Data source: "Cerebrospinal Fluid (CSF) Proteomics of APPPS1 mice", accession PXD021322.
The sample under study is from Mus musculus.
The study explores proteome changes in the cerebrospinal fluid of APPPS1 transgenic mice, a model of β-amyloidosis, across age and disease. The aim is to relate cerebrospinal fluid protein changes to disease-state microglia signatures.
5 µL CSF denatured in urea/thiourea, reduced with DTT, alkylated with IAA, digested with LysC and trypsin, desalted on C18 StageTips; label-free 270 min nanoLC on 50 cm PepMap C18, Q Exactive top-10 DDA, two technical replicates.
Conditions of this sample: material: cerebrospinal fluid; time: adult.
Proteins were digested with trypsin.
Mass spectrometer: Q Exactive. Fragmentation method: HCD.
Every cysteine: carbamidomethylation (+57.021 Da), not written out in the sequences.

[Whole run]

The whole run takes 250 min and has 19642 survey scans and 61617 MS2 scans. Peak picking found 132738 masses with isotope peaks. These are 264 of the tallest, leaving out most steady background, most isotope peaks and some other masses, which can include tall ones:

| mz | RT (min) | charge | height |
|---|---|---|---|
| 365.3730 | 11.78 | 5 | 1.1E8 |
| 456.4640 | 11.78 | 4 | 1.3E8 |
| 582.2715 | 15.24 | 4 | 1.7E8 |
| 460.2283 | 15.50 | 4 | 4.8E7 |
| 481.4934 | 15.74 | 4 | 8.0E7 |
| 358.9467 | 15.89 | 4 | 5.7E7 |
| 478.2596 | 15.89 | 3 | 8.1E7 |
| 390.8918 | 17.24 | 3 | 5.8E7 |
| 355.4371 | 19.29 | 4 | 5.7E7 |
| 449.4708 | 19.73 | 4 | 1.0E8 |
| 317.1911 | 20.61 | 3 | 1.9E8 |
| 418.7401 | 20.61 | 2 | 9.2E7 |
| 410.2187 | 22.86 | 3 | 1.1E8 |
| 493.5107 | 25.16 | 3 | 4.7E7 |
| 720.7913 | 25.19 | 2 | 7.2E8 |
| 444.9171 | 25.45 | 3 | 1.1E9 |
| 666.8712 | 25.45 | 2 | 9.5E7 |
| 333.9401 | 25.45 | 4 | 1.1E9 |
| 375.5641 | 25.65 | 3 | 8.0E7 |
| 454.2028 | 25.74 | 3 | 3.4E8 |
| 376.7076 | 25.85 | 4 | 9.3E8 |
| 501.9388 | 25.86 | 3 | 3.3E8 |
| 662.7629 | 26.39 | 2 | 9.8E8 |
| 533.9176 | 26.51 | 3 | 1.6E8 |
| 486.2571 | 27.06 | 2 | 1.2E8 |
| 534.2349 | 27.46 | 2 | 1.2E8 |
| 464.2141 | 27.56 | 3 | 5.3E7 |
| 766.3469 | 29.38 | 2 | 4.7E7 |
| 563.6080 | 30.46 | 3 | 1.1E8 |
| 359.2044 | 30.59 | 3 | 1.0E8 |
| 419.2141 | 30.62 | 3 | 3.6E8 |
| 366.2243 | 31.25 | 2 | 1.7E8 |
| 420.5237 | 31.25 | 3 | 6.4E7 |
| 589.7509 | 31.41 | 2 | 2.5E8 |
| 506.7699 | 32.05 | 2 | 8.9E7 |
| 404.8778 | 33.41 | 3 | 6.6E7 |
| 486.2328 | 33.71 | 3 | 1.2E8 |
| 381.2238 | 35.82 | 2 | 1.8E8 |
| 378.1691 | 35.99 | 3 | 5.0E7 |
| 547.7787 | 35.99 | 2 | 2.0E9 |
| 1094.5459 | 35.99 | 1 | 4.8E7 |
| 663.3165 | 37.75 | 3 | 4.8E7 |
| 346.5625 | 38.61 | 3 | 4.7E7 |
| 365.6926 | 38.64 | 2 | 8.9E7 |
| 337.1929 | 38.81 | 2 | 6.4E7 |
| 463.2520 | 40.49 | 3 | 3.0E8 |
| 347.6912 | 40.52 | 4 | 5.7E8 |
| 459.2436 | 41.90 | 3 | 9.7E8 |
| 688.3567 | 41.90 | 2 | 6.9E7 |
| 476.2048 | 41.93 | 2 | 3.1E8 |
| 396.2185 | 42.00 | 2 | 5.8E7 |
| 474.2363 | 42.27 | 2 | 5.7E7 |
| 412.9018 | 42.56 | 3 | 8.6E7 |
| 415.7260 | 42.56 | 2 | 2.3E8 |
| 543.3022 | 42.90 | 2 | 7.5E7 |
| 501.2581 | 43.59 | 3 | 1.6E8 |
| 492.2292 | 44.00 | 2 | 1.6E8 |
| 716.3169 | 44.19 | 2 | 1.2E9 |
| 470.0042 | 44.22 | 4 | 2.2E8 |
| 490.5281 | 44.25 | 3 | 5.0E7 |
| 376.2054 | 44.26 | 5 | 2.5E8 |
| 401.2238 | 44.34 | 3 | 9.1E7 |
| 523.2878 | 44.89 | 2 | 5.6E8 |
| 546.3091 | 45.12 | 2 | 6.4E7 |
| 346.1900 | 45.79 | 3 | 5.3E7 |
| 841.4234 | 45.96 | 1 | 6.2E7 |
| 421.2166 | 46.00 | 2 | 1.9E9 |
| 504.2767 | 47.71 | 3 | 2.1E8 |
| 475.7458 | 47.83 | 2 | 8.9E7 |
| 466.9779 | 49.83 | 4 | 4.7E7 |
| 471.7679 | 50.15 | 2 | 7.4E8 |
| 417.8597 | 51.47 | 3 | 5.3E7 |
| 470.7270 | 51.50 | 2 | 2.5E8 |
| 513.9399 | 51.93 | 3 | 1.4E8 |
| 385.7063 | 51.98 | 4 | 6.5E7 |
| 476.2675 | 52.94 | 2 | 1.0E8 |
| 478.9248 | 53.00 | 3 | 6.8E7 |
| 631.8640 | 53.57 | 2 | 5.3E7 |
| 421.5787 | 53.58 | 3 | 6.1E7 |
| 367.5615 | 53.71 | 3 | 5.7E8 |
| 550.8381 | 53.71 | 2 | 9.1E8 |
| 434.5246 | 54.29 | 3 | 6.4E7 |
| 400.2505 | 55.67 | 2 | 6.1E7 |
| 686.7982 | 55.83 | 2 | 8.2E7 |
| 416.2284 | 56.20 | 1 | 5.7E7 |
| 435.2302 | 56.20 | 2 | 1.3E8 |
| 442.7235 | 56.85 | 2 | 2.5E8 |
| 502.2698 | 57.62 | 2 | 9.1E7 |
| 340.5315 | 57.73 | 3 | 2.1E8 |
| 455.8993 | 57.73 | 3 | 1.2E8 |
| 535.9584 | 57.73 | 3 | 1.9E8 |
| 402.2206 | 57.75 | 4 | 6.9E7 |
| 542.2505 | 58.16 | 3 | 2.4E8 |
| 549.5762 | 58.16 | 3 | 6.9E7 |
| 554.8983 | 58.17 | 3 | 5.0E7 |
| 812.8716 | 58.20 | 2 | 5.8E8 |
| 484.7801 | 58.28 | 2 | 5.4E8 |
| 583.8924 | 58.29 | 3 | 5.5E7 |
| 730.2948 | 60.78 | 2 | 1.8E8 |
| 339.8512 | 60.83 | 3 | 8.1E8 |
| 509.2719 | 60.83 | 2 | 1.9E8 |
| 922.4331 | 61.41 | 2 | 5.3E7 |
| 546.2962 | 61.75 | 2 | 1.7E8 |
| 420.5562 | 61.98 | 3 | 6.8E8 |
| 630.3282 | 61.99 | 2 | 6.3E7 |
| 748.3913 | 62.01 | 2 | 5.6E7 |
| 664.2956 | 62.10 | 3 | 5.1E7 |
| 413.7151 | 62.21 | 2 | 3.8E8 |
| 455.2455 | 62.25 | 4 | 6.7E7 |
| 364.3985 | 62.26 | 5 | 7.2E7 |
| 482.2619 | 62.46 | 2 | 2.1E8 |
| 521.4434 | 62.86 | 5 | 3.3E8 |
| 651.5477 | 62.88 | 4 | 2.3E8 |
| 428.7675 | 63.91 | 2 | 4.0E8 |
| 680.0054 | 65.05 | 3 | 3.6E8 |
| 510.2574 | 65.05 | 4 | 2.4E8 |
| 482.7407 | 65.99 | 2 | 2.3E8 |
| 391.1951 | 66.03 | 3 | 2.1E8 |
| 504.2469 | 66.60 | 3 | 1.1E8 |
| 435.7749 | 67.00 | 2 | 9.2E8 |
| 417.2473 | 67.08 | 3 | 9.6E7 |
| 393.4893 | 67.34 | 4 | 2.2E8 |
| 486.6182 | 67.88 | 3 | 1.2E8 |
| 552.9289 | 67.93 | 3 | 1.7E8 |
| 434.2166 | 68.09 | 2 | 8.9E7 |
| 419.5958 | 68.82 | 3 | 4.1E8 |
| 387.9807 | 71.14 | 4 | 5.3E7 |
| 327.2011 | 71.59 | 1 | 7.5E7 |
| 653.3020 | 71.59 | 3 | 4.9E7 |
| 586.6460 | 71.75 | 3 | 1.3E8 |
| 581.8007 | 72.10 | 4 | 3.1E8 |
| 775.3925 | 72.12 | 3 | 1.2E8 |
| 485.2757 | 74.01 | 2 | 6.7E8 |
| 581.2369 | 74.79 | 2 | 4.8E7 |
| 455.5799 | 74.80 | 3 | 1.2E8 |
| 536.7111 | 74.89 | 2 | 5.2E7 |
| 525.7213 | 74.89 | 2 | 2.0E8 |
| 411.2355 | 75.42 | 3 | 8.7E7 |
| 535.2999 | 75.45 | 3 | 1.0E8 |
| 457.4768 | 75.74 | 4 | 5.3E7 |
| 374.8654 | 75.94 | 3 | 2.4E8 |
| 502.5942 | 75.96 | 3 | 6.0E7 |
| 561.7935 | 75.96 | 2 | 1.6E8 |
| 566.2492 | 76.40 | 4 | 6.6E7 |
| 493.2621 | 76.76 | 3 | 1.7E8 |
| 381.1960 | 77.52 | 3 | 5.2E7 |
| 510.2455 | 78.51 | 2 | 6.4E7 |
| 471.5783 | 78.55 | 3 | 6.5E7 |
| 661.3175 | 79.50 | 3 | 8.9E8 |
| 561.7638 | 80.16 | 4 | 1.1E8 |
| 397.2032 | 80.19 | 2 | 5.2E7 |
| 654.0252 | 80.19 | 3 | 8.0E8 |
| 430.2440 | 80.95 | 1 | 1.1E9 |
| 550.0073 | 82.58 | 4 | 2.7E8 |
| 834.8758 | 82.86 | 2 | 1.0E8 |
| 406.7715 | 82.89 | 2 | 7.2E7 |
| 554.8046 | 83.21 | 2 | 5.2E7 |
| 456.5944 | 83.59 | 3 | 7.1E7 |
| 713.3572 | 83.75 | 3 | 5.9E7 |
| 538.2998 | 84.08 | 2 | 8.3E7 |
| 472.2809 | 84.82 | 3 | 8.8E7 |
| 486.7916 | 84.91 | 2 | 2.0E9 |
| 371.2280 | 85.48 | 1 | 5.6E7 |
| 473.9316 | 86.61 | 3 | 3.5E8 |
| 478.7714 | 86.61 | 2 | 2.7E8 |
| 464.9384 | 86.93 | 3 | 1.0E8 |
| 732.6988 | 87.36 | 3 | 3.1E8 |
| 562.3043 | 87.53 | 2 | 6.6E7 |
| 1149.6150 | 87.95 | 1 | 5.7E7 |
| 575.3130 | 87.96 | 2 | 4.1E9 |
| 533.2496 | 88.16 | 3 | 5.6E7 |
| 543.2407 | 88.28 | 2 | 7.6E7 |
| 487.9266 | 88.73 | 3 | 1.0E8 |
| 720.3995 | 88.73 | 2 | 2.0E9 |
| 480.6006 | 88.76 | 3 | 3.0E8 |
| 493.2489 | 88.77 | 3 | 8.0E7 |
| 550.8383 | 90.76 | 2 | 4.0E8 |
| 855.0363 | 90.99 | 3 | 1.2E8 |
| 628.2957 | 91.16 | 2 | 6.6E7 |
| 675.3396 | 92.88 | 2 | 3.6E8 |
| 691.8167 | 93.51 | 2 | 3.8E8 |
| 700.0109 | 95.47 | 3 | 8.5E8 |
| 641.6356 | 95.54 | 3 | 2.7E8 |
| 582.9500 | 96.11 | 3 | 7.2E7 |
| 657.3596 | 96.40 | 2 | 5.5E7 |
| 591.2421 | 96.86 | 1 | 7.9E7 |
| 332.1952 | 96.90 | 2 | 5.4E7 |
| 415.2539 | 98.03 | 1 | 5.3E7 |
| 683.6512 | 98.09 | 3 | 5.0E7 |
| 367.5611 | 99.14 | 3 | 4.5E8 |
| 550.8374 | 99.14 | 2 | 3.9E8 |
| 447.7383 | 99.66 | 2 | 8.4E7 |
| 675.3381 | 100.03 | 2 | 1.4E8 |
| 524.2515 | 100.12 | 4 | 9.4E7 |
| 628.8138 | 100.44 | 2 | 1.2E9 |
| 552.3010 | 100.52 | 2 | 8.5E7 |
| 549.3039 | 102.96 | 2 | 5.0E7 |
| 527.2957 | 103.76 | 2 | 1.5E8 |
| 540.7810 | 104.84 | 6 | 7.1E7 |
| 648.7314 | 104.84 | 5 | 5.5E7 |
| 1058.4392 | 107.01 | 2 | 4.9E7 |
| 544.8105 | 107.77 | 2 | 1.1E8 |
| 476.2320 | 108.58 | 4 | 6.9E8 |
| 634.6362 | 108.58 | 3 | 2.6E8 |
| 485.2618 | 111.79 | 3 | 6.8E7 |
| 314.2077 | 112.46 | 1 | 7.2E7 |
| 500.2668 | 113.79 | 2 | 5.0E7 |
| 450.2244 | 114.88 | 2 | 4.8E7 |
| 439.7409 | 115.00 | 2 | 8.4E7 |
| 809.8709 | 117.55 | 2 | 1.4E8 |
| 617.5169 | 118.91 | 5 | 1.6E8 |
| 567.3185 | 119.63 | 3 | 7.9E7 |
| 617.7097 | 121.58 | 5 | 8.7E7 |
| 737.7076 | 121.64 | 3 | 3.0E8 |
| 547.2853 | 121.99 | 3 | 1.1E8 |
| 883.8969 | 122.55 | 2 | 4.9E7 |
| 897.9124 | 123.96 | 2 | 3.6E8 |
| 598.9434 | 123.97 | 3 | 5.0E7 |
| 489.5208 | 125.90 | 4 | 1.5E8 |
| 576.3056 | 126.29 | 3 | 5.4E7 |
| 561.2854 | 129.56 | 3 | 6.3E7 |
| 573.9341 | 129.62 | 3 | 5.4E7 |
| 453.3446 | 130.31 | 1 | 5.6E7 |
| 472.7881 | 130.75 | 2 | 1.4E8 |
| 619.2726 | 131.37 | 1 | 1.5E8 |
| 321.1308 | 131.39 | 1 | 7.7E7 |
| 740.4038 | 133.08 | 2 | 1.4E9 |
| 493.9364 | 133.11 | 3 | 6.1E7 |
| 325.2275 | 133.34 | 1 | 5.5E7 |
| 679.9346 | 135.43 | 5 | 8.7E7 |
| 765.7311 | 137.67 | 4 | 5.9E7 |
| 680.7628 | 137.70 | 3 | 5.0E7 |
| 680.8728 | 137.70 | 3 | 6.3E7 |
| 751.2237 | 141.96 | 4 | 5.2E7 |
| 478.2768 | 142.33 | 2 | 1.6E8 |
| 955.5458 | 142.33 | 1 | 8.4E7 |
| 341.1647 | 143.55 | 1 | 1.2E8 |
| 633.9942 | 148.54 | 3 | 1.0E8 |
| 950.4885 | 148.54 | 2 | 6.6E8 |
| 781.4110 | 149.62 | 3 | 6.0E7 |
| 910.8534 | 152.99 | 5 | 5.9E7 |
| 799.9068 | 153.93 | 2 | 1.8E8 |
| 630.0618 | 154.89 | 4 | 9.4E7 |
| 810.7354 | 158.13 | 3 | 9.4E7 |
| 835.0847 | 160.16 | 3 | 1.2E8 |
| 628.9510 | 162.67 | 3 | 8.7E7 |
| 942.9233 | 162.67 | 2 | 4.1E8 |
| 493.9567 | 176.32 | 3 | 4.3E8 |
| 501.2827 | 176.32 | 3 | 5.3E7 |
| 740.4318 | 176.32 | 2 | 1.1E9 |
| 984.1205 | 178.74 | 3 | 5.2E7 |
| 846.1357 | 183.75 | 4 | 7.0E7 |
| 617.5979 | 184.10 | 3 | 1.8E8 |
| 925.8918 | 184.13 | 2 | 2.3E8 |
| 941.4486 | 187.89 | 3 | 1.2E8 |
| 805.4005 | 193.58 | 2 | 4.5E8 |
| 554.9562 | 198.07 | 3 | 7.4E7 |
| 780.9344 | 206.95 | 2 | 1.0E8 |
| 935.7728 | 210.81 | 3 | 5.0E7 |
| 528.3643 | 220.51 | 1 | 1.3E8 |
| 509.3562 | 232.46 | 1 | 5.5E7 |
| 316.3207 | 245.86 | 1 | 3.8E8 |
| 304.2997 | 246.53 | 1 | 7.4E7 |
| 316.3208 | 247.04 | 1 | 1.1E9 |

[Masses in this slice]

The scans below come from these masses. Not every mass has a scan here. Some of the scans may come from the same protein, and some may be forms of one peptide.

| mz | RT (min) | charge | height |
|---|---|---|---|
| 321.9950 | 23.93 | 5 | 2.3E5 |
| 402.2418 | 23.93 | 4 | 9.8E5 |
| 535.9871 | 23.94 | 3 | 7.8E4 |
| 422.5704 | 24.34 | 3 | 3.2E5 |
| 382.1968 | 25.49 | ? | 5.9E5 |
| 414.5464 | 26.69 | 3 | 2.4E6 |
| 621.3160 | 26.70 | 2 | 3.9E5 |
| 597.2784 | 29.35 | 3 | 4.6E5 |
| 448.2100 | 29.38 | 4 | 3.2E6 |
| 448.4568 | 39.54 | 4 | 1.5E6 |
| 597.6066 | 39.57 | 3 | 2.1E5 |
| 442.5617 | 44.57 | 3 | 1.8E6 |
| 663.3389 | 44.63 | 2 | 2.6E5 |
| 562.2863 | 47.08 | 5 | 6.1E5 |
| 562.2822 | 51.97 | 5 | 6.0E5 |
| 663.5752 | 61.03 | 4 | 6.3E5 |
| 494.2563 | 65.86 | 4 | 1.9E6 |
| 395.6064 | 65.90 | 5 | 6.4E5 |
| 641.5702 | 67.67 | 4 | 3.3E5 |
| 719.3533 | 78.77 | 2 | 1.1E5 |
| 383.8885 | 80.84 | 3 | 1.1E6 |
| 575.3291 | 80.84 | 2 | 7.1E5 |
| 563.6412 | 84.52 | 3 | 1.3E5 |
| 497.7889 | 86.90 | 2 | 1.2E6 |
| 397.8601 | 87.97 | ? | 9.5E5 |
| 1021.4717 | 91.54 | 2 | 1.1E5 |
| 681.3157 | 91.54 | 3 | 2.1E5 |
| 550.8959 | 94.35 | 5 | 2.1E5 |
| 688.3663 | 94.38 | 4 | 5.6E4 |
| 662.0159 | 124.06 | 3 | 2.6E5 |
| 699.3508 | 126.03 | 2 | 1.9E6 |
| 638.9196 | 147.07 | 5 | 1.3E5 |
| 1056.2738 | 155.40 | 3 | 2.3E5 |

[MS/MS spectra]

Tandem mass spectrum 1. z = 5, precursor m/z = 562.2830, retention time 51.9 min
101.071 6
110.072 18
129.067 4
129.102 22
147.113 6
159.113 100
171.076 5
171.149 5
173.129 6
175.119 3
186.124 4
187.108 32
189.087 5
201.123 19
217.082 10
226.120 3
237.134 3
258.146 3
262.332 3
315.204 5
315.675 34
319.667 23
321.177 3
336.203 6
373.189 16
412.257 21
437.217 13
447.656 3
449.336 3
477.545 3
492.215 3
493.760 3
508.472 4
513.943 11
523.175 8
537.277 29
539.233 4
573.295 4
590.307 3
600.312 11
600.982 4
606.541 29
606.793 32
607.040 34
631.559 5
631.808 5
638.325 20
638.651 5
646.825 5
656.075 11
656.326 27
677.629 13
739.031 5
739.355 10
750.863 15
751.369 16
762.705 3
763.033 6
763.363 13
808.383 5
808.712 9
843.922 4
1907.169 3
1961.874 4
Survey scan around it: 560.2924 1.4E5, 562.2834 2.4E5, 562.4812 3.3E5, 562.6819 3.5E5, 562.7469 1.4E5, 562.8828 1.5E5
Best candidate: SVVVHAGEDDLGKGGNQASLQN(deam)GNAGRR [probable, 85%]; something unlisted [outside chance, 15%]
Fragment assignments:
* 175.119 = y(1)
* 315.675 = y(6)++
* 373.189 = y(7)++
* 437.217 = y(8)++
* 493.760 = y(9)++
* 537.277 = y(10)++
* 750.863 = y(15)++
* 600.312 = y(18)+++
* 638.651 = y(19)+++
* 762.705 = y(23)+++
* 808.383 = y(24)+++
* 187.108 = b(2)
* 159.113 = a(2)
* 336.203 = int VVH
* 101.071 = immonium Q
* 110.072 = immonium H
* 751.369 = y(15)++ M+1
* 808.712 = y(24)+++ M+1

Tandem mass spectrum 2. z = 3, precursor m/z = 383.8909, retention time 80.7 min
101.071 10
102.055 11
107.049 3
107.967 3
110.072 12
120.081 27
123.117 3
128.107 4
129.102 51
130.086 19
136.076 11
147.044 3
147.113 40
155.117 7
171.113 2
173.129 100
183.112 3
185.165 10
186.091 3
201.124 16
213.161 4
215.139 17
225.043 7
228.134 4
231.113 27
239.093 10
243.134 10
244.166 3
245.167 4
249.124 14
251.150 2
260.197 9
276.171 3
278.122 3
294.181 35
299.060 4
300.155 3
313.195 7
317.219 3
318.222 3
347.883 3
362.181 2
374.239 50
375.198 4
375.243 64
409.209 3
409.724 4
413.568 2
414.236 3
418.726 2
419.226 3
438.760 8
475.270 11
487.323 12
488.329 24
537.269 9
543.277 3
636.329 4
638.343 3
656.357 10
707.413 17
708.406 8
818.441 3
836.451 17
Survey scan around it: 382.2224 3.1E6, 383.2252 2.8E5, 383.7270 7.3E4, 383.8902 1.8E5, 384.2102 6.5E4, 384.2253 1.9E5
Best candidate: TVIEGLKDFK [secure, 99%]
Fragment assignments:
* 147.113 = y(1)
* 294.181 = y(2)
* 409.209 = y(3)
* 707.413 = y(6)
* 836.451 = y(7)
* 418.726 = y(7)++
* 475.270 = y(8)++
* 201.124 = b(2)
* 129.102 = y(1)-H2O
* 130.086 = y(1)-NH3
* 276.171 = y(2)-H2O
* 818.441 = y(7)-H2O
* 409.724 = y(7)-H2O++
* 183.112 = b(2)-H2O
* 173.129 = a(2)
* 300.155 = int IEG
* 414.236 = int GLKD
* 102.055 = immonium E
* 120.081 = immonium F

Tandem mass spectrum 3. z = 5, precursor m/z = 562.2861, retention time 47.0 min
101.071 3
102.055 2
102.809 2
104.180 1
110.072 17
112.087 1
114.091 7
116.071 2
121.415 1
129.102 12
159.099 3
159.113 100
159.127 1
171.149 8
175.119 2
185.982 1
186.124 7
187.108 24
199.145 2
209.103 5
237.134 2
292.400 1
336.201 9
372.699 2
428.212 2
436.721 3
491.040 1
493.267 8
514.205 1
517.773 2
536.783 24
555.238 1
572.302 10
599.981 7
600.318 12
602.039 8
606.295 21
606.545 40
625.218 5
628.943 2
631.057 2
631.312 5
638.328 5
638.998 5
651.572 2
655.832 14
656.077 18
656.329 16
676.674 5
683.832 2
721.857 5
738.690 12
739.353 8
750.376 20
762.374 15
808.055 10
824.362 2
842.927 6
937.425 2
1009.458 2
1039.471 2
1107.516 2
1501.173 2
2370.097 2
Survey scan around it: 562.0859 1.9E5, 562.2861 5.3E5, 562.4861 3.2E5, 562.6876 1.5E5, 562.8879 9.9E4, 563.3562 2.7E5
Best candidate: SVVVHAGEDDLGKGGNQASLQNGNAGRR at M+1 [secure, 99%]
Fragment assignments:
* 175.119 = y(1)
* 372.699 = y(7)++
* 436.721 = y(8)++
* 493.267 = y(9)++
* 536.783 = y(10)++
* 572.302 = y(11)++
* 721.857 = y(14)++
* 750.376 = y(15)++
* 842.927 = y(17)++
* 599.981 = y(18)+++
* 638.328 = y(19)+++
* 676.674 = y(20)+++
* 1107.516 = y(22)++
* 738.690 = y(22)+++
* 762.374 = y(23)+++
* 808.055 = y(24)+++
* 187.108 = b(2)
* 1009.458 = b(10)
* 428.212 = y(8)-NH3++
* 159.113 = a(2)
* 171.149 = int VV-CO
* 186.124 = int GK
* 199.145 = int VV
* 209.103 = int HA
* 237.134 = int VH
* 336.201 = int VVH
* 101.071 = immonium Q
* 102.055 = immonium E
* 110.072 = immonium H
* 112.087 = immonium R-NH3
* 600.318 = y(18)+++ M+1

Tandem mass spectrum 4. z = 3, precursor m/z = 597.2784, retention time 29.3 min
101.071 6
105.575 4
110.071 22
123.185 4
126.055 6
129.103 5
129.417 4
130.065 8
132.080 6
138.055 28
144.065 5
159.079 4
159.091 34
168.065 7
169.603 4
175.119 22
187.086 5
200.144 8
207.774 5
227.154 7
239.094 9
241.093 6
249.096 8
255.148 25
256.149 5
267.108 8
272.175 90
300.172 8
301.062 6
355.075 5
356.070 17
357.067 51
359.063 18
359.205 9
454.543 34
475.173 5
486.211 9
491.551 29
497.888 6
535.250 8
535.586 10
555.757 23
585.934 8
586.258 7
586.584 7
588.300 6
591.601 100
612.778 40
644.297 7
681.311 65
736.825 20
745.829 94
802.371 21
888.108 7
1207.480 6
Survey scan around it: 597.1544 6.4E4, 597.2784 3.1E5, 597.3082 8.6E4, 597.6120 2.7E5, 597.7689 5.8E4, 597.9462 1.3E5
Best candidate: WIEHNGYCQSRPSR [secure, 99%]
Fragment assignments:
* 175.119 = y(1)
* 359.205 = y(3)
* 555.757 = y(9)++
* 612.778 = y(10)++
* 681.311 = y(11)++
* 454.543 = y(11)+++
* 745.829 = y(12)++
* 802.371 = y(13)++
* 535.250 = y(13)+++
* 300.172 = b(2)
* 736.825 = y(12)-H2O++
* 272.175 = a(2)
* 591.601 = p-NH3+++
* 249.096 = int EH-H2O
* 267.108 = int EH
* 101.071 = immonium Q
* 110.071 = immonium H
* 159.091 = immonium W
* 535.586 = y(13)+++ M+1

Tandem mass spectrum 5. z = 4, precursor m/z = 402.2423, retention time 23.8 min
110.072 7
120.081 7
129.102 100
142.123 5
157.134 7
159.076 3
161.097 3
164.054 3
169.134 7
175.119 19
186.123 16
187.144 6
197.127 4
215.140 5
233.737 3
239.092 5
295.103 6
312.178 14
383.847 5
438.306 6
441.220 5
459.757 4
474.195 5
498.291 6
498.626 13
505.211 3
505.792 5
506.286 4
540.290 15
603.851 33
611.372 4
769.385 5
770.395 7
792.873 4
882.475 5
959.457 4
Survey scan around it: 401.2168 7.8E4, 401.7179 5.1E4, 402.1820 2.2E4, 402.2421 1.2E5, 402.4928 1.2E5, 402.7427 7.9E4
Best candidate: ITGKPVKLTQVEHR [secure, 99%]
Fragment assignments:
* 175.119 = y(1)
* 312.178 = y(2)
* 441.220 = y(3)
* 540.290 = y(4)
* 769.385 = y(6)
* 882.475 = y(7)
* 505.792 = y(8)++
* 603.851 = y(10)++
* 498.291 = y(13)+++
* 215.140 = b(2)
* 197.127 = b(2)-H2O
* 187.144 = a(2)
* 438.306 = int PVKL
* 110.072 = immonium H

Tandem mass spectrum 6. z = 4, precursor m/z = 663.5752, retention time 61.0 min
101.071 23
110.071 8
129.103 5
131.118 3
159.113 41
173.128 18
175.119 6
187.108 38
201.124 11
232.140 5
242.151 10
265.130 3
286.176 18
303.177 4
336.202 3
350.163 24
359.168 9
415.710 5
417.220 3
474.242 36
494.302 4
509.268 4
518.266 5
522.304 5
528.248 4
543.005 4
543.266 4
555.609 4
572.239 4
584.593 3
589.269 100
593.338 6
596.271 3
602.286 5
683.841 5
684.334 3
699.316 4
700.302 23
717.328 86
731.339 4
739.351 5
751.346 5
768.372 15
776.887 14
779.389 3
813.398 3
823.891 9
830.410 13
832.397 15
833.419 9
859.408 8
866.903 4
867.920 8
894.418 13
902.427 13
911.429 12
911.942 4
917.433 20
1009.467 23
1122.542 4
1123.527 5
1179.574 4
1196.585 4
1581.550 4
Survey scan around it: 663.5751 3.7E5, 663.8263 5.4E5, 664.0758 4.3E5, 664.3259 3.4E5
Against scan 1, this peptide measures about 156.11 Da lighter. The peaks in common include scan 1's b(2) and y(1). Moved by the same mass, divided by the ion's charge: scan 1's y(8)++ to 359.168 (y(7)++ here), y(9)++ to 415.710 (y(8)++ here).
Best candidate: SVVVHAGEDDLGKGGNQASLQN(deam)GNAGR [secure, 99%]
Fragment assignments:
* 175.119 = y(1)
* 232.140 = y(2)
* 303.177 = y(3)
* 417.220 = y(4)
* 474.242 = y(5)
* 589.269 = y(6)
* 717.328 = y(7)
* 359.168 = y(7)++
* 830.410 = y(8)
* 415.710 = y(8)++
* 917.433 = y(9)
* 187.108 = b(2)
* 286.176 = b(3)
* 522.304 = b(5)
* 593.338 = b(6)
* 894.418 = b(9)
* 1009.467 = b(10)
* 1122.542 = b(11)
* 1179.574 = b(12)
* 768.372 = b(16)++
* 832.397 = b(17)++
* 867.920 = b(18)++
* 911.429 = b(19)++
* 572.239 = y(6)-NH3
* 700.302 = y(7)-NH3
* 823.891 = b(17)-NH3++
* 859.408 = b(18)-NH3++
* 902.427 = b(19)-H2O++
* 159.113 = a(2)
* 173.128 = int SL-CO
* 201.124 = int SL
* 242.151 = int LQ
* 336.202 = int VVH
* 101.071 = immonium Q
* 110.071 = immonium H

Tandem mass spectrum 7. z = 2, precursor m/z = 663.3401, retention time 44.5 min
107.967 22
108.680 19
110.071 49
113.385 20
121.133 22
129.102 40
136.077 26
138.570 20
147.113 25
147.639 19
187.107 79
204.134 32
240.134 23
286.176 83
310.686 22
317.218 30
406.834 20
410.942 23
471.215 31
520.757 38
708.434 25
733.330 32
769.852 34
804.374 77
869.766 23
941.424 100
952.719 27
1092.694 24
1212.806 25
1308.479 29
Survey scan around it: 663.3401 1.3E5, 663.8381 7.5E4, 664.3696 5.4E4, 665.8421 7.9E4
Best candidate: SVVVHAGEDDLGK [secure, 99%]
Fragment assignments:
* 147.113 = y(1)
* 204.134 = y(2)
* 317.218 = y(3)
* 733.330 = y(7)
* 804.374 = y(8)
* 941.424 = y(9)
* 471.215 = y(9)++
* 520.757 = y(10)++
* 187.107 = b(2)
* 286.176 = b(3)
* 129.102 = y(1)-H2O
* 110.071 = immonium H

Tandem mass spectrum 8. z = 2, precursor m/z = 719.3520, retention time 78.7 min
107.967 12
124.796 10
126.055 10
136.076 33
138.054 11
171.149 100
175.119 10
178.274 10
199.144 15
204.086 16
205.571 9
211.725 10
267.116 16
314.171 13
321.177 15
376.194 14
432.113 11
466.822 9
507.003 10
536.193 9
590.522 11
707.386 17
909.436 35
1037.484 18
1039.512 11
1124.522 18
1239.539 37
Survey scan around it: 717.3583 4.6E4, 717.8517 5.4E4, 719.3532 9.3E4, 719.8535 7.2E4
Best candidate: VVDSGASDFAISNR [secure, 99%]
Fragment assignments:
* 175.119 = y(1)
* 376.194 = y(3)
* 707.386 = y(6)
* 909.436 = y(8)
* 1037.484 = y(10)
* 1124.522 = y(11)
* 1239.539 = y(12)
* 199.144 = b(2)
* 314.171 = b(3)
* 171.149 = a(2)

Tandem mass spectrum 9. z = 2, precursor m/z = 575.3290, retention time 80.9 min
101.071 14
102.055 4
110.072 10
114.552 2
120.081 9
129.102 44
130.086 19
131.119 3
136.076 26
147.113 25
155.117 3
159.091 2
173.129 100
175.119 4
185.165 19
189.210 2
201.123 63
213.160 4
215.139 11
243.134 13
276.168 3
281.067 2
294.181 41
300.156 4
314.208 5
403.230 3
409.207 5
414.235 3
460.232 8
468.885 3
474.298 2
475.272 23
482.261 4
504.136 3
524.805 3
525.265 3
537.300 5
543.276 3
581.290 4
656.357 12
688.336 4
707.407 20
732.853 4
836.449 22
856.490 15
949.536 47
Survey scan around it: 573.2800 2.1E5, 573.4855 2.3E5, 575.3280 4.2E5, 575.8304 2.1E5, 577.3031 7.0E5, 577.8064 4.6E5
Same neutral mass as scan 2, at another charge and at about the same time. Shared peaks include that scan's b(2), y(1), y(2), y(3), y(6), y(7) and y(8)++.
Best candidate: TVIEGLKDFK [secure, 99%]
Fragment assignments:
* 147.113 = y(1)
* 294.181 = y(2)
* 409.207 = y(3)
* 537.300 = y(4)
* 707.407 = y(6)
* 836.449 = y(7)
* 949.536 = y(8)
* 475.272 = y(8)++
* 524.805 = y(9)++
* 201.123 = b(2)
* 314.208 = b(3)
* 129.102 = y(1)-H2O
* 130.086 = y(1)-NH3
* 276.168 = y(2)-H2O
* 482.261 = b(5)-H2O
* 173.129 = a(2)
* 185.165 = int VI-CO
* 213.160 = int VI
* 215.139 = int IE-CO
* 243.134 = int IE
* 300.156 = int IEG
* 414.235 = int GLKD
* 102.055 = immonium E
* 120.081 = immonium F

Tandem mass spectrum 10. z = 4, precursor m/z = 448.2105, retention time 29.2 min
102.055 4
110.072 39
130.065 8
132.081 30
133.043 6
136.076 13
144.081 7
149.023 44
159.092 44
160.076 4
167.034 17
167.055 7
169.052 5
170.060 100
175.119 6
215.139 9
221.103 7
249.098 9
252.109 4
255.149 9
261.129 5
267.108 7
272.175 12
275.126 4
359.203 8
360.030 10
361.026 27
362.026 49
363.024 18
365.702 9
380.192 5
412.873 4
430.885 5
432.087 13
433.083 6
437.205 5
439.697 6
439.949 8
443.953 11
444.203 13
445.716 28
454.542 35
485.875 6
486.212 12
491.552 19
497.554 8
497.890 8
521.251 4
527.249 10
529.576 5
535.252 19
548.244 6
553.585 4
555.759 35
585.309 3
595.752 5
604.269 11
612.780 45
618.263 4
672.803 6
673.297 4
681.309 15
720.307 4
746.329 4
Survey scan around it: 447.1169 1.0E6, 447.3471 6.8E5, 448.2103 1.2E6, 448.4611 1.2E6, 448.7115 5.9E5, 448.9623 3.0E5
Same neutral mass as scan 4, in a different charge state and at about the same time. Shared peaks include that scan's y(1), y(3), y(9)++, y(10)++, y(11)++, y(11)+++ and y(13)+++.
Best candidate: WIEHNGYCQSRPSR [secure, 99%]
Fragment assignments:
* 175.119 = y(1)
* 359.203 = y(3)
* 365.702 = y(6)++
* 445.716 = y(7)++
* 527.249 = y(8)++
* 555.759 = y(9)++
* 612.780 = y(10)++
* 681.309 = y(11)++
* 454.542 = y(11)+++
* 497.554 = y(12)+++
* 535.252 = y(13)+++
* 585.309 = y(5)-NH3
* 437.205 = y(7)-NH3++
* 604.269 = y(10)-NH3++
* 720.307 = b(6)-NH3
* 272.175 = a(2)
* 443.953 = p-NH3++++
* 249.098 = int EH-H2O
* 252.109 = int HN
* 267.108 = int EH
* 380.192 = int IEH
* 102.055 = immonium E
* 110.072 = immonium H
* 133.043 = immonium C(cam)
* 136.076 = immonium Y
* 159.092 = immonium W
* 444.203 = p-NH3++++ M+1
* 497.890 = y(12)+++ M+1

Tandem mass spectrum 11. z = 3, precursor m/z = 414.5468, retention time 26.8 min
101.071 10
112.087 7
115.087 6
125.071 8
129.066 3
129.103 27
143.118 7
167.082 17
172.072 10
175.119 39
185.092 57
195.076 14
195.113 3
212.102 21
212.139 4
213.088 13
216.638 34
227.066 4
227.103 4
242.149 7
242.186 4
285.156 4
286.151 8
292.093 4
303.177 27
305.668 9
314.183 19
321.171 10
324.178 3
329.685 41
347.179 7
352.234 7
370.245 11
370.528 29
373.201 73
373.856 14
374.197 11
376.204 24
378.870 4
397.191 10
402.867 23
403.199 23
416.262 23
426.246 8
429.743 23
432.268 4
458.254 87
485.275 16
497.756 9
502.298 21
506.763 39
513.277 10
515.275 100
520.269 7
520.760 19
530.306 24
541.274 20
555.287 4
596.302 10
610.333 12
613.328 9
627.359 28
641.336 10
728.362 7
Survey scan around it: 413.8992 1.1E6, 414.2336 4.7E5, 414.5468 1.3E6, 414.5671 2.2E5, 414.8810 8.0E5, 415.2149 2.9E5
Best candidate: DPNGLSPETRR [secure, 99%]
Fragment assignments:
* 175.119 = y(1)
* 432.268 = y(3)
* 216.638 = y(3)++
* 329.685 = y(5)++
* 373.201 = y(6)++
* 429.743 = y(7)++
* 458.254 = y(8)++
* 515.275 = y(9)++
* 376.204 = y(10)+++
* 213.088 = b(2)
* 641.336 = y(5)-NH3
* 321.171 = y(5)-NH3++
* 728.362 = y(6)-NH3
* 506.763 = y(9)-NH3++
* 555.287 = y(10)-NH3++
* 195.076 = b(2)-H2O
* 185.092 = a(2)
* 172.072 = int NG
* 212.102 = int PN
* 227.103 = int PE
* 285.156 = int NGL
* 112.087 = immonium R-NH3
Looks chimeric with: KLQDQPNIQR (3+, m/z 413.90): b(2) 242.186, y(2) 303.177, b(3) 370.245, y(3) 416.262, b(4) 485.275, y(4) 530.306, b(5) 613.328, y(5) 627.359

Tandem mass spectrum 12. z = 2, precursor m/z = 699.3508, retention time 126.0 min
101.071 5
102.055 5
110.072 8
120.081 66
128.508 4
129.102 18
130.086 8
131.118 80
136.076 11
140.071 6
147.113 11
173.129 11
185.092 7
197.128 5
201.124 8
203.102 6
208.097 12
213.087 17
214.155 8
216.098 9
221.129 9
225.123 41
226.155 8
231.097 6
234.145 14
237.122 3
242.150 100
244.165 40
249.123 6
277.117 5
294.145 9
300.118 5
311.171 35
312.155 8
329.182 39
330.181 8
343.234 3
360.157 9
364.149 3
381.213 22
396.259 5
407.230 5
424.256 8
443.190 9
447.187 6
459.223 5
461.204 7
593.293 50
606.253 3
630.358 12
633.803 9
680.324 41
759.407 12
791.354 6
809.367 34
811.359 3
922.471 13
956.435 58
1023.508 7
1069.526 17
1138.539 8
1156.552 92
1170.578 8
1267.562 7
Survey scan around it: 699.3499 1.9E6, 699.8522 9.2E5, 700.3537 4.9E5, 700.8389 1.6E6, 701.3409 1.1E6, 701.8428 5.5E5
Best candidate: LQSLFESPDFSK [secure, 99%]
Fragment assignments:
* 147.113 = y(1)
* 234.145 = y(2)
* 381.213 = y(3)
* 593.293 = y(5)
* 680.324 = y(6)
* 809.367 = y(7)
* 956.435 = y(8)
* 1069.526 = y(9)
* 1156.552 = y(10)
* 242.150 = b(2)
* 329.182 = b(3)
* 129.102 = y(1)-H2O
* 130.086 = y(1)-NH3
* 791.354 = y(7)-H2O
* 1138.539 = y(10)-H2O
* 633.803 = y(11)-H2O++
* 225.123 = b(2)-NH3
* 311.171 = b(3)-H2O
* 312.155 = b(3)-NH3
* 424.256 = b(4)-H2O
* 214.155 = a(2)
* 173.129 = int SL-CO
* 185.092 = int SP
* 201.124 = int SL
* 213.087 = int PD
* 216.098 = int QS
* 249.123 = int FE-CO
* 277.117 = int FE
* 300.118 = int SPD
* 360.157 = int PDF
* 364.149 = int FES
* 447.187 = int SPDF
* 461.204 = int FESP
* 101.071 = immonium Q
* 102.055 = immonium E
* 120.081 = immonium F

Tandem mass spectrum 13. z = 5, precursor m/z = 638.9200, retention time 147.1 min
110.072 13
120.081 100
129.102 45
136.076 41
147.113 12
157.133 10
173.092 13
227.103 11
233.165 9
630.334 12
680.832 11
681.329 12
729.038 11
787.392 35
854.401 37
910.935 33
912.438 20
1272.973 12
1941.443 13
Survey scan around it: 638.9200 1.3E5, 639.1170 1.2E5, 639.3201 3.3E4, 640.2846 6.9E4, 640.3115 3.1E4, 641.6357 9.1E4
Best candidate: KDPEGLFLQDNIIAEFSVDEKGHMSATAK [uncertain, 60%]; something unlisted [uncertain, 40%]
Fragment assignments:
* 147.113 = y(1)
* 680.832 = y(13)++
* 854.401 = y(16)++
* 910.935 = y(17)++
* 787.392 = b(7)
* 129.102 = y(1)-H2O
* 227.103 = b(2)-NH3
* 173.092 = int AT
* 110.072 = immonium H
* 120.081 = immonium F
* 681.329 = y(13)++ M+1

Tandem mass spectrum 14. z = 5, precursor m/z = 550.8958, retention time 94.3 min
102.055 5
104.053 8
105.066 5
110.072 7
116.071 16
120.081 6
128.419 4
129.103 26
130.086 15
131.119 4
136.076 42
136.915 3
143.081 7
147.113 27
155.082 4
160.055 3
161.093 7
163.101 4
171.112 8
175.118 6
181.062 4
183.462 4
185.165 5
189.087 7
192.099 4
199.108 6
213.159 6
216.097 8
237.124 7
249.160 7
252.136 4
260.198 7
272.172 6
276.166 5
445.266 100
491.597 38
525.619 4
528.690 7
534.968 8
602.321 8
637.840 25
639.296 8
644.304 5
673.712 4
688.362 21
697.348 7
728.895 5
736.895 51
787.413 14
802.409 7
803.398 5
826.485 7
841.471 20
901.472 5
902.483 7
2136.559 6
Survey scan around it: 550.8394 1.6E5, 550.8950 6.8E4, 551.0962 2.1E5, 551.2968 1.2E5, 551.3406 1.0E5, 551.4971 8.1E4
Best candidate: STSQRIEVLYTPTAMIRPEPAHPR [probable, 90%]
Fragment assignments:
* 175.118 = y(1)
* 272.172 = y(2)
* 602.321 = y(10)++
* 637.840 = y(11)++
* 736.895 = y(13)++
* 491.597 = y(13)+++
* 787.413 = y(14)++
* 189.087 = b(2)
* 802.409 = b(7)
* 901.472 = b(8)
* 688.362 = b(12)++
* 161.093 = a(2)
* 102.055 = immonium E
* 104.053 = immonium M
* 110.072 = immonium H
* 136.076 = immonium Y

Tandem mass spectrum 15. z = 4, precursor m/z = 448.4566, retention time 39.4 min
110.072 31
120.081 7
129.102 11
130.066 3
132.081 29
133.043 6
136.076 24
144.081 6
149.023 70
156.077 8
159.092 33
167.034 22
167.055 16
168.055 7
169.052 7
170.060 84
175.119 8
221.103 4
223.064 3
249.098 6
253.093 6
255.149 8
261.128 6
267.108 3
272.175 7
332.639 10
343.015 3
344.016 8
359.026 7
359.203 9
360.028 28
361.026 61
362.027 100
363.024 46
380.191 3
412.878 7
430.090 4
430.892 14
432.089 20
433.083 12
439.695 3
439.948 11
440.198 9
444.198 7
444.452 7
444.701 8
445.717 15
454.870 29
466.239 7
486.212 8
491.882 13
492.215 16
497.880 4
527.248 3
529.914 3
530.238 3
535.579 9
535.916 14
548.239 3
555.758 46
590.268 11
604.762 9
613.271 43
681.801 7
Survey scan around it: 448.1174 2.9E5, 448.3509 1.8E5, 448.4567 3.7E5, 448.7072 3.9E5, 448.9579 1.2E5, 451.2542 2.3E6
Relative to scan 4, the neutral mass is about 0.98 Da heavier. Recurring here: scan 4's y(1), y(3) and y(9)++. Shifted by that mass, divided by the ion's charge: scan 4's y(10)++ to 613.271, y(11)++ to 681.801, y(11)+++ to 454.870, y(13)+++ to 535.579.
Best candidate: WIEHN(deam)GYCQSRPSR [secure, 99%]
Fragment assignments:
* 175.119 = y(1)
* 359.203 = y(3)
* 445.717 = y(7)++
* 527.248 = y(8)++
* 555.758 = y(9)++
* 613.271 = y(10)++
* 681.801 = y(11)++
* 454.870 = y(11)+++
* 497.880 = y(12)+++
* 535.579 = y(13)+++
* 604.762 = y(10)-NH3++
* 332.639 = b(5)-NH3++
* 272.175 = a(2)
* 444.198 = p-NH3++++
* 380.191 = int IEH
* 110.072 = immonium H
* 133.043 = immonium C(cam)
* 136.076 = immonium Y
* 159.092 = immonium W
* 444.452 = p-NH3++++ M+1
* 444.701 = p-NH3++++ M+2
* 535.916 = y(13)+++ M+1

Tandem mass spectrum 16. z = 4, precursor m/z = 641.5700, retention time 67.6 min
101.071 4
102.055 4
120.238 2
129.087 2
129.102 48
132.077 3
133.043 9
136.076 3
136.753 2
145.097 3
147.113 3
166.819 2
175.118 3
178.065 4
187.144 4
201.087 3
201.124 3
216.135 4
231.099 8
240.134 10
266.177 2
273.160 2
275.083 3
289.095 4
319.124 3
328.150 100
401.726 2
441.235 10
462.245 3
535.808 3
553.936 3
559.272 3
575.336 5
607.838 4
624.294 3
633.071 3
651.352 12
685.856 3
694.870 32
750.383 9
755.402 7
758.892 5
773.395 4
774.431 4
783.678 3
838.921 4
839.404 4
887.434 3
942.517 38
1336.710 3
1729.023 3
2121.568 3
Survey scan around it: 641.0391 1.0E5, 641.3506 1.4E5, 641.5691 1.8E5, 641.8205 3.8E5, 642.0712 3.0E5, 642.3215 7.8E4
Best candidate: EKETATLNCQSSGSKPAAQLTWR [secure, 99%]
Fragment assignments:
* 175.118 = y(1)
* 462.245 = y(3)
* 575.336 = y(4)
* 774.431 = y(6)
* 942.517 = y(8)
* 535.808 = y(9)++
* 607.838 = y(11)++
* 651.352 = y(12)++
* 694.870 = y(13)++
* 758.892 = y(14)++
* 838.921 = y(15)++
* 559.272 = b(5)
* 773.395 = b(7)
* 887.434 = b(8)
* 685.856 = y(13)-H2O++
* 750.383 = y(14)-NH3++
* 240.134 = b(2)-H2O
* 755.402 = b(7)-H2O
* 102.055 = a(1)
* 319.124 = int SSGS
* 101.071 = immonium Q
* 133.043 = immonium C(cam)

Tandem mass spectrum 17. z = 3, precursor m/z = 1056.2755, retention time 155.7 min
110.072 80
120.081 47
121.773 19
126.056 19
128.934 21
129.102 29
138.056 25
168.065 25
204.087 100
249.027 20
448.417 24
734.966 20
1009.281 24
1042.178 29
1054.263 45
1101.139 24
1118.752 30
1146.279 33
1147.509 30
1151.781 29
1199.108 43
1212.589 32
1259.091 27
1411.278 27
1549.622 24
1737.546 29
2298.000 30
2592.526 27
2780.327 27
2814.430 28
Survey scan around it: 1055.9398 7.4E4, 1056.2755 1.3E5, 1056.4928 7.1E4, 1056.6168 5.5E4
Best candidate: no peptide assigned

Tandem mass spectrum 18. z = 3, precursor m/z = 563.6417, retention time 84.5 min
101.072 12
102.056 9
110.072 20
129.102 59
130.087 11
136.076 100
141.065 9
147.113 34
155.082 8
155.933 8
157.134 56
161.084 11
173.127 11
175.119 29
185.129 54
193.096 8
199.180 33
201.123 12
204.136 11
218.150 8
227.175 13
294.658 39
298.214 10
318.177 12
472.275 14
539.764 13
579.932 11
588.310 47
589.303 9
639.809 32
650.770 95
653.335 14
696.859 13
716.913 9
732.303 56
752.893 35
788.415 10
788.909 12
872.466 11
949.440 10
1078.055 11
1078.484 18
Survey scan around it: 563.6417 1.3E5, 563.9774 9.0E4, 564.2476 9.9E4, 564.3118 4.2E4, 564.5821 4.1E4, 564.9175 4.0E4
Best candidate: IALITVSDKDTDVNGK [secure, 99%]
Fragment assignments:
* 147.113 = y(1)
* 204.136 = y(2)
* 318.177 = y(3)
* 1078.484 = y(10)
* 539.764 = y(10)++
* 639.809 = y(12)++
* 752.893 = y(14)++
* 788.415 = y(15)++
* 185.129 = b(2)
* 298.214 = b(3)
* 129.102 = y(1)-H2O
* 130.087 = y(1)-NH3
* 157.134 = a(2)

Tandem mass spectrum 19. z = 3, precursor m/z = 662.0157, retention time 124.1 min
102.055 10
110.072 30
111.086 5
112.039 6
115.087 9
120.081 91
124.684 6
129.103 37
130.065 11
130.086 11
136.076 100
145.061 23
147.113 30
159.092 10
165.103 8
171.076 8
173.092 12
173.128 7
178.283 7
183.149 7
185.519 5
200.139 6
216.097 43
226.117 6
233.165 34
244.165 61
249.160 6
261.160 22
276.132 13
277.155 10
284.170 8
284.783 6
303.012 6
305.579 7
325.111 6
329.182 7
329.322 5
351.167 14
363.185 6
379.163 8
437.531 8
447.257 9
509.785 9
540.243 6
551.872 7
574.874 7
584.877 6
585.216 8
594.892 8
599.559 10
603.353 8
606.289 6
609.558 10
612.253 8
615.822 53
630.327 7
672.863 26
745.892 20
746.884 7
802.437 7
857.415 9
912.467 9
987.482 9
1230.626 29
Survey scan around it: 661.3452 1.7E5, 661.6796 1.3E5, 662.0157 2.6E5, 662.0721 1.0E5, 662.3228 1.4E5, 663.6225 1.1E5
Best candidate: SGAYLFLPDSEAKPYVPK at M+2 [secure, 99%]
Fragment assignments:
* 147.113 = y(1)
* 244.165 = y(2)
* 603.353 = y(5)
* 509.785 = y(9)++
* 1230.626 = y(11)
* 615.822 = y(11)++
* 745.892 = y(13)++
* 802.437 = y(14)++
* 145.061 = b(2)
* 216.097 = b(3)
* 379.163 = b(4)
* 129.103 = y(1)-H2O
* 130.086 = y(1)-NH3
* 351.167 = a(4)
* 200.139 = int AK
* 233.165 = int LF-CO
* 249.160 = int YL-CO
* 261.160 = int LF
* 277.155 = int YL
* 329.182 = int EAK
* 102.055 = immonium E
* 120.081 = immonium F
* 136.076 = immonium Y

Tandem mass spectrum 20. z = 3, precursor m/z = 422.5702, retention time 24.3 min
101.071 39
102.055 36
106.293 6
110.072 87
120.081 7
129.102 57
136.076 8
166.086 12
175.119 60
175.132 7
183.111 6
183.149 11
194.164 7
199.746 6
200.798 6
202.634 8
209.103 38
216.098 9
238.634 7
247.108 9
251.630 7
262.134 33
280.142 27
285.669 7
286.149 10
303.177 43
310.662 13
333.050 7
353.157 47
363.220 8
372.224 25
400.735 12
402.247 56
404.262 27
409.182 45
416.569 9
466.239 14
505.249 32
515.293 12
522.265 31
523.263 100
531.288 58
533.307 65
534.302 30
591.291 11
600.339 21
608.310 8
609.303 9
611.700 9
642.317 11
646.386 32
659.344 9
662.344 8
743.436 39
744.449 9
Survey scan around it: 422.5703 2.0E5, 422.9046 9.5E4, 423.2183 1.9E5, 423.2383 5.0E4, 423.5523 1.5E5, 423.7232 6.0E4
Best candidate: HTNLGPLETKR [secure, 99%]
Fragment assignments:
* 175.119 = y(1)
* 404.262 = y(3)
* 202.634 = y(3)++
* 533.307 = y(4)
* 646.386 = y(5)
* 743.436 = y(6)
* 372.224 = y(6)++
* 400.735 = y(7)++
* 353.157 = b(3)
* 466.239 = b(4)
* 523.263 = b(5)
* 262.134 = b(5)++
* 310.662 = b(6)++
* 515.293 = y(4)-H2O
* 363.220 = y(6)-H2O++
* 505.249 = b(5)-H2O
* 416.569 = p-H2O+++
* 216.098 = int TN
* 102.055 = immonium E
* 110.072 = immonium H
Looks chimeric with: AHAELSQEVQR (3+, m/z 423.22): b(2) 209.103, b(3) 280.142, y(2) 303.177, y(3) 402.247, b(4) 409.182, b(5) 522.265, y(4) 531.288, b(6) 609.303, y(5) 659.344

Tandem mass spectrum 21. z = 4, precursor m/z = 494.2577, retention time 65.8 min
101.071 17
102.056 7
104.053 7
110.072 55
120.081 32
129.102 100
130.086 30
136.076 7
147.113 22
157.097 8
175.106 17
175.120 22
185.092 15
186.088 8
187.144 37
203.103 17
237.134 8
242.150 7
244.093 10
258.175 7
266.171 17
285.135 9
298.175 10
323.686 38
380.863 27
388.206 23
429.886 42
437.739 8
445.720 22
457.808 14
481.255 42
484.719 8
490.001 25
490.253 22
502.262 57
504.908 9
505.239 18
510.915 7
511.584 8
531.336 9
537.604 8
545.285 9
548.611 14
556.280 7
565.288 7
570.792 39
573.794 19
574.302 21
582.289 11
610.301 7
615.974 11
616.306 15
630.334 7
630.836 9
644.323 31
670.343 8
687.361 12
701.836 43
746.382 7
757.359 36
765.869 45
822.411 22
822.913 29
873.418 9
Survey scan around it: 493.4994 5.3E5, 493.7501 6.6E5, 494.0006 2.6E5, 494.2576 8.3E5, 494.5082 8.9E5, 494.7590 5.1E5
Best candidate: KTTLQDFHLDEDRTVR [secure, 99%]
Fragment assignments:
* 175.120 = y(1)
* 531.336 = y(4)
* 266.171 = y(4)++
* 323.686 = y(5)++
* 388.206 = y(6)++
* 445.720 = y(7)++
* 502.262 = y(8)++
* 570.792 = y(9)++
* 380.863 = y(9)+++
* 644.323 = y(10)++
* 429.886 = y(10)+++
* 701.836 = y(11)++
* 765.869 = y(12)++
* 510.915 = y(12)+++
* 822.411 = y(13)++
* 548.611 = y(13)+++
* 582.289 = y(14)+++
* 615.974 = y(15)+++
* 687.361 = b(6)
* 757.359 = y(12)-NH3++
* 157.097 = b(3)-H2O++
* 670.343 = b(6)-NH3
* 490.001 = p-NH3++++
* 175.106 = int TT-CO
* 185.092 = int TT-H2O
* 203.103 = int TT
* 242.150 = int LQ
* 244.093 = int QD
* 285.135 = int FH
* 101.071 = immonium Q
* 102.056 = immonium E
* 110.072 = immonium H
* 120.081 = immonium F
* 490.253 = p-NH3++++ M+1
* 616.306 = y(15)+++ M+1
* 822.913 = y(13)++ M+1

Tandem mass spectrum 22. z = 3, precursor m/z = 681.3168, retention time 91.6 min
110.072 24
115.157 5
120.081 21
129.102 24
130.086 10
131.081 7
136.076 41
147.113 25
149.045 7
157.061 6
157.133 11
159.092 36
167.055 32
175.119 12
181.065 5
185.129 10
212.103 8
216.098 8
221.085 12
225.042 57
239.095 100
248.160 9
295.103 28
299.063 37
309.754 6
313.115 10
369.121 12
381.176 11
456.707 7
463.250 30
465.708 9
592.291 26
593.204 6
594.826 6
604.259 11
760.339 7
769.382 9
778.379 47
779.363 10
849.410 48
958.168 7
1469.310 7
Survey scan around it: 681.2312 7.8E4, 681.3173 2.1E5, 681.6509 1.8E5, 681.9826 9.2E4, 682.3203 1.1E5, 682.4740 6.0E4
Best candidate: LACCVVGTSSSAAWESQTK [secure, 99%]
Fragment assignments:
* 147.113 = y(1)
* 248.160 = y(2)
* 463.250 = y(4)
* 592.291 = y(5)
* 778.379 = y(6)
* 849.410 = y(7)
* 769.382 = y(15)++
* 185.129 = b(2)
* 604.259 = b(5)
* 760.339 = b(7)
* 129.102 = y(1)-H2O
* 130.086 = y(1)-NH3
* 381.176 = y(6)-NH3++
* 157.133 = a(2)
* 159.092 = immonium W

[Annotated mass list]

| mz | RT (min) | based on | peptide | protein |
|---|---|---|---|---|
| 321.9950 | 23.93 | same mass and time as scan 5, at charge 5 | ITGKPVKLTQVEHR | Serpinf1 |
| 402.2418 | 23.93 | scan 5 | ITGKPVKLTQVEHR | Serpinf1 |
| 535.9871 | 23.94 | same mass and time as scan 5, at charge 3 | ITGKPVKLTQVEHR | Serpinf1 |
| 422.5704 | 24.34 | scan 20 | HTNLGPLETKR | C8a |
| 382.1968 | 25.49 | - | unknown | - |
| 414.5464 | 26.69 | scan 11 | DPNGLSPETRR | Rbp4 |
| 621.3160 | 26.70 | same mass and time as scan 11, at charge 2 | DPNGLSPETRR | Rbp4 |
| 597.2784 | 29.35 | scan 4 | WIEHNGYCQSRPSR | Rbp4 |
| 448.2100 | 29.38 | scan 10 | WIEHNGYCQSRPSR | Rbp4 |
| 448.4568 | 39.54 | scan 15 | WIEHN(deam)GYCQSRPSR | Rbp4 |
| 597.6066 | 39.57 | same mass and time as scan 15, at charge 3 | WIEHN(deam)GYCQSRPSR | Rbp4 |
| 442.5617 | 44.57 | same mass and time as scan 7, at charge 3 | SVVVHAGEDDLGK | Sod3 |
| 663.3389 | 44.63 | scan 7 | SVVVHAGEDDLGK | Sod3 |
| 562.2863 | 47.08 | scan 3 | SVVVHAGEDDLGKGGNQASLQNGNAGRR at M+1 | Sod3 |
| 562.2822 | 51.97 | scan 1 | SVVVHAGEDDLGKGGNQASLQN(deam)GNAGRR | Sod3 |
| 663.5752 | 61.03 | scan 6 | SVVVHAGEDDLGKGGNQASLQN(deam)GNAGR | Sod3 |
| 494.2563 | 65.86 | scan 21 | KTTLQDFHLDEDRTVR | Serpinf1 |
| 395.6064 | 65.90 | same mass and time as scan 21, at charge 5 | KTTLQDFHLDEDRTVR | Serpinf1 |
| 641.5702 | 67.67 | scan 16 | EKETATLNCQSSGSKPAAQLTWR | Cadm3 |
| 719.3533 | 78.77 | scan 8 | VVDSGASDFAISNR | Man2a2 |
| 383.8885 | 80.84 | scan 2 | TVIEGLKDFK | C8a |
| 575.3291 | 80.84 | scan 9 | TVIEGLKDFK | C8a |
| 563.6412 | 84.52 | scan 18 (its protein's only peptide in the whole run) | IALITVSDKDTDVNGK | Pcdh9 (rests on one peptide) |
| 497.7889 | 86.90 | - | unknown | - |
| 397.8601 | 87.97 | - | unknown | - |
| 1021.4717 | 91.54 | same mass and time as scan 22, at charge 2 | LACCVVGTSSSAAWESQTK | Sod3 |
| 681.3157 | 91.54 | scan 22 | LACCVVGTSSSAAWESQTK | Sod3 |
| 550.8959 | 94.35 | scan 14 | STSQRIEVLYTPTAMIRPEPAHPR | Cadm3 |
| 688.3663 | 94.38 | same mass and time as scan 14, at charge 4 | STSQRIEVLYTPTAMIRPEPAHPR | Cadm3 |
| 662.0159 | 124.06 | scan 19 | SGAYLFLPDSEAKPYVPK at M+2 | Man2a2 |
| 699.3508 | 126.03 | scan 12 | LQSLFESPDFSK | Serpinf1 |
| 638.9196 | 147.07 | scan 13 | KDPEGLFLQDNIIAEFSVDEKGHMSATAK (uncertain) | Rbp4, if the peptide is right |
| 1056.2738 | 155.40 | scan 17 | unknown | - |

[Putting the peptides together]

- Scans 1, 3, 6, 7 and 22: 4 peptides of Extracellular superoxide dismutase [Cu-Zn] (Sod3, O09164). These scans cover residues 191-237 of its 251 residues.
- Scans 2, 9 and 20: 2 peptides of Complement component C8 alpha chain (C8a, Q8K182). These scans cover residues 470-480 and 531-540 of its 587 residues.
- Scans 4, 10, 11 and 15: 2 peptides of Retinol-binding protein 4 (Rbp4, Q00724). These scans cover residues 158-168 and 185-198 of its 201 residues. Scan 13 may belong here too.
- Scans 5, 12 and 21: 3 peptides of Pigment epithelium-derived factor (Serpinf1, P97298). These scans cover residues 224-239 and 333-358 of its 417 residues.
- Scans 8 and 19: 2 peptides of Alpha-mannosidase 2x (Man2a2, Q8BRK9). These scans cover residues 755-768 and 811-828 of its 1152 residues.
- Scans 14 and 16: 2 peptides of Cell adhesion molecule 3 (Cadm3, Q99N28). These scans cover residues 142-164 and 220-243 of its 396 residues.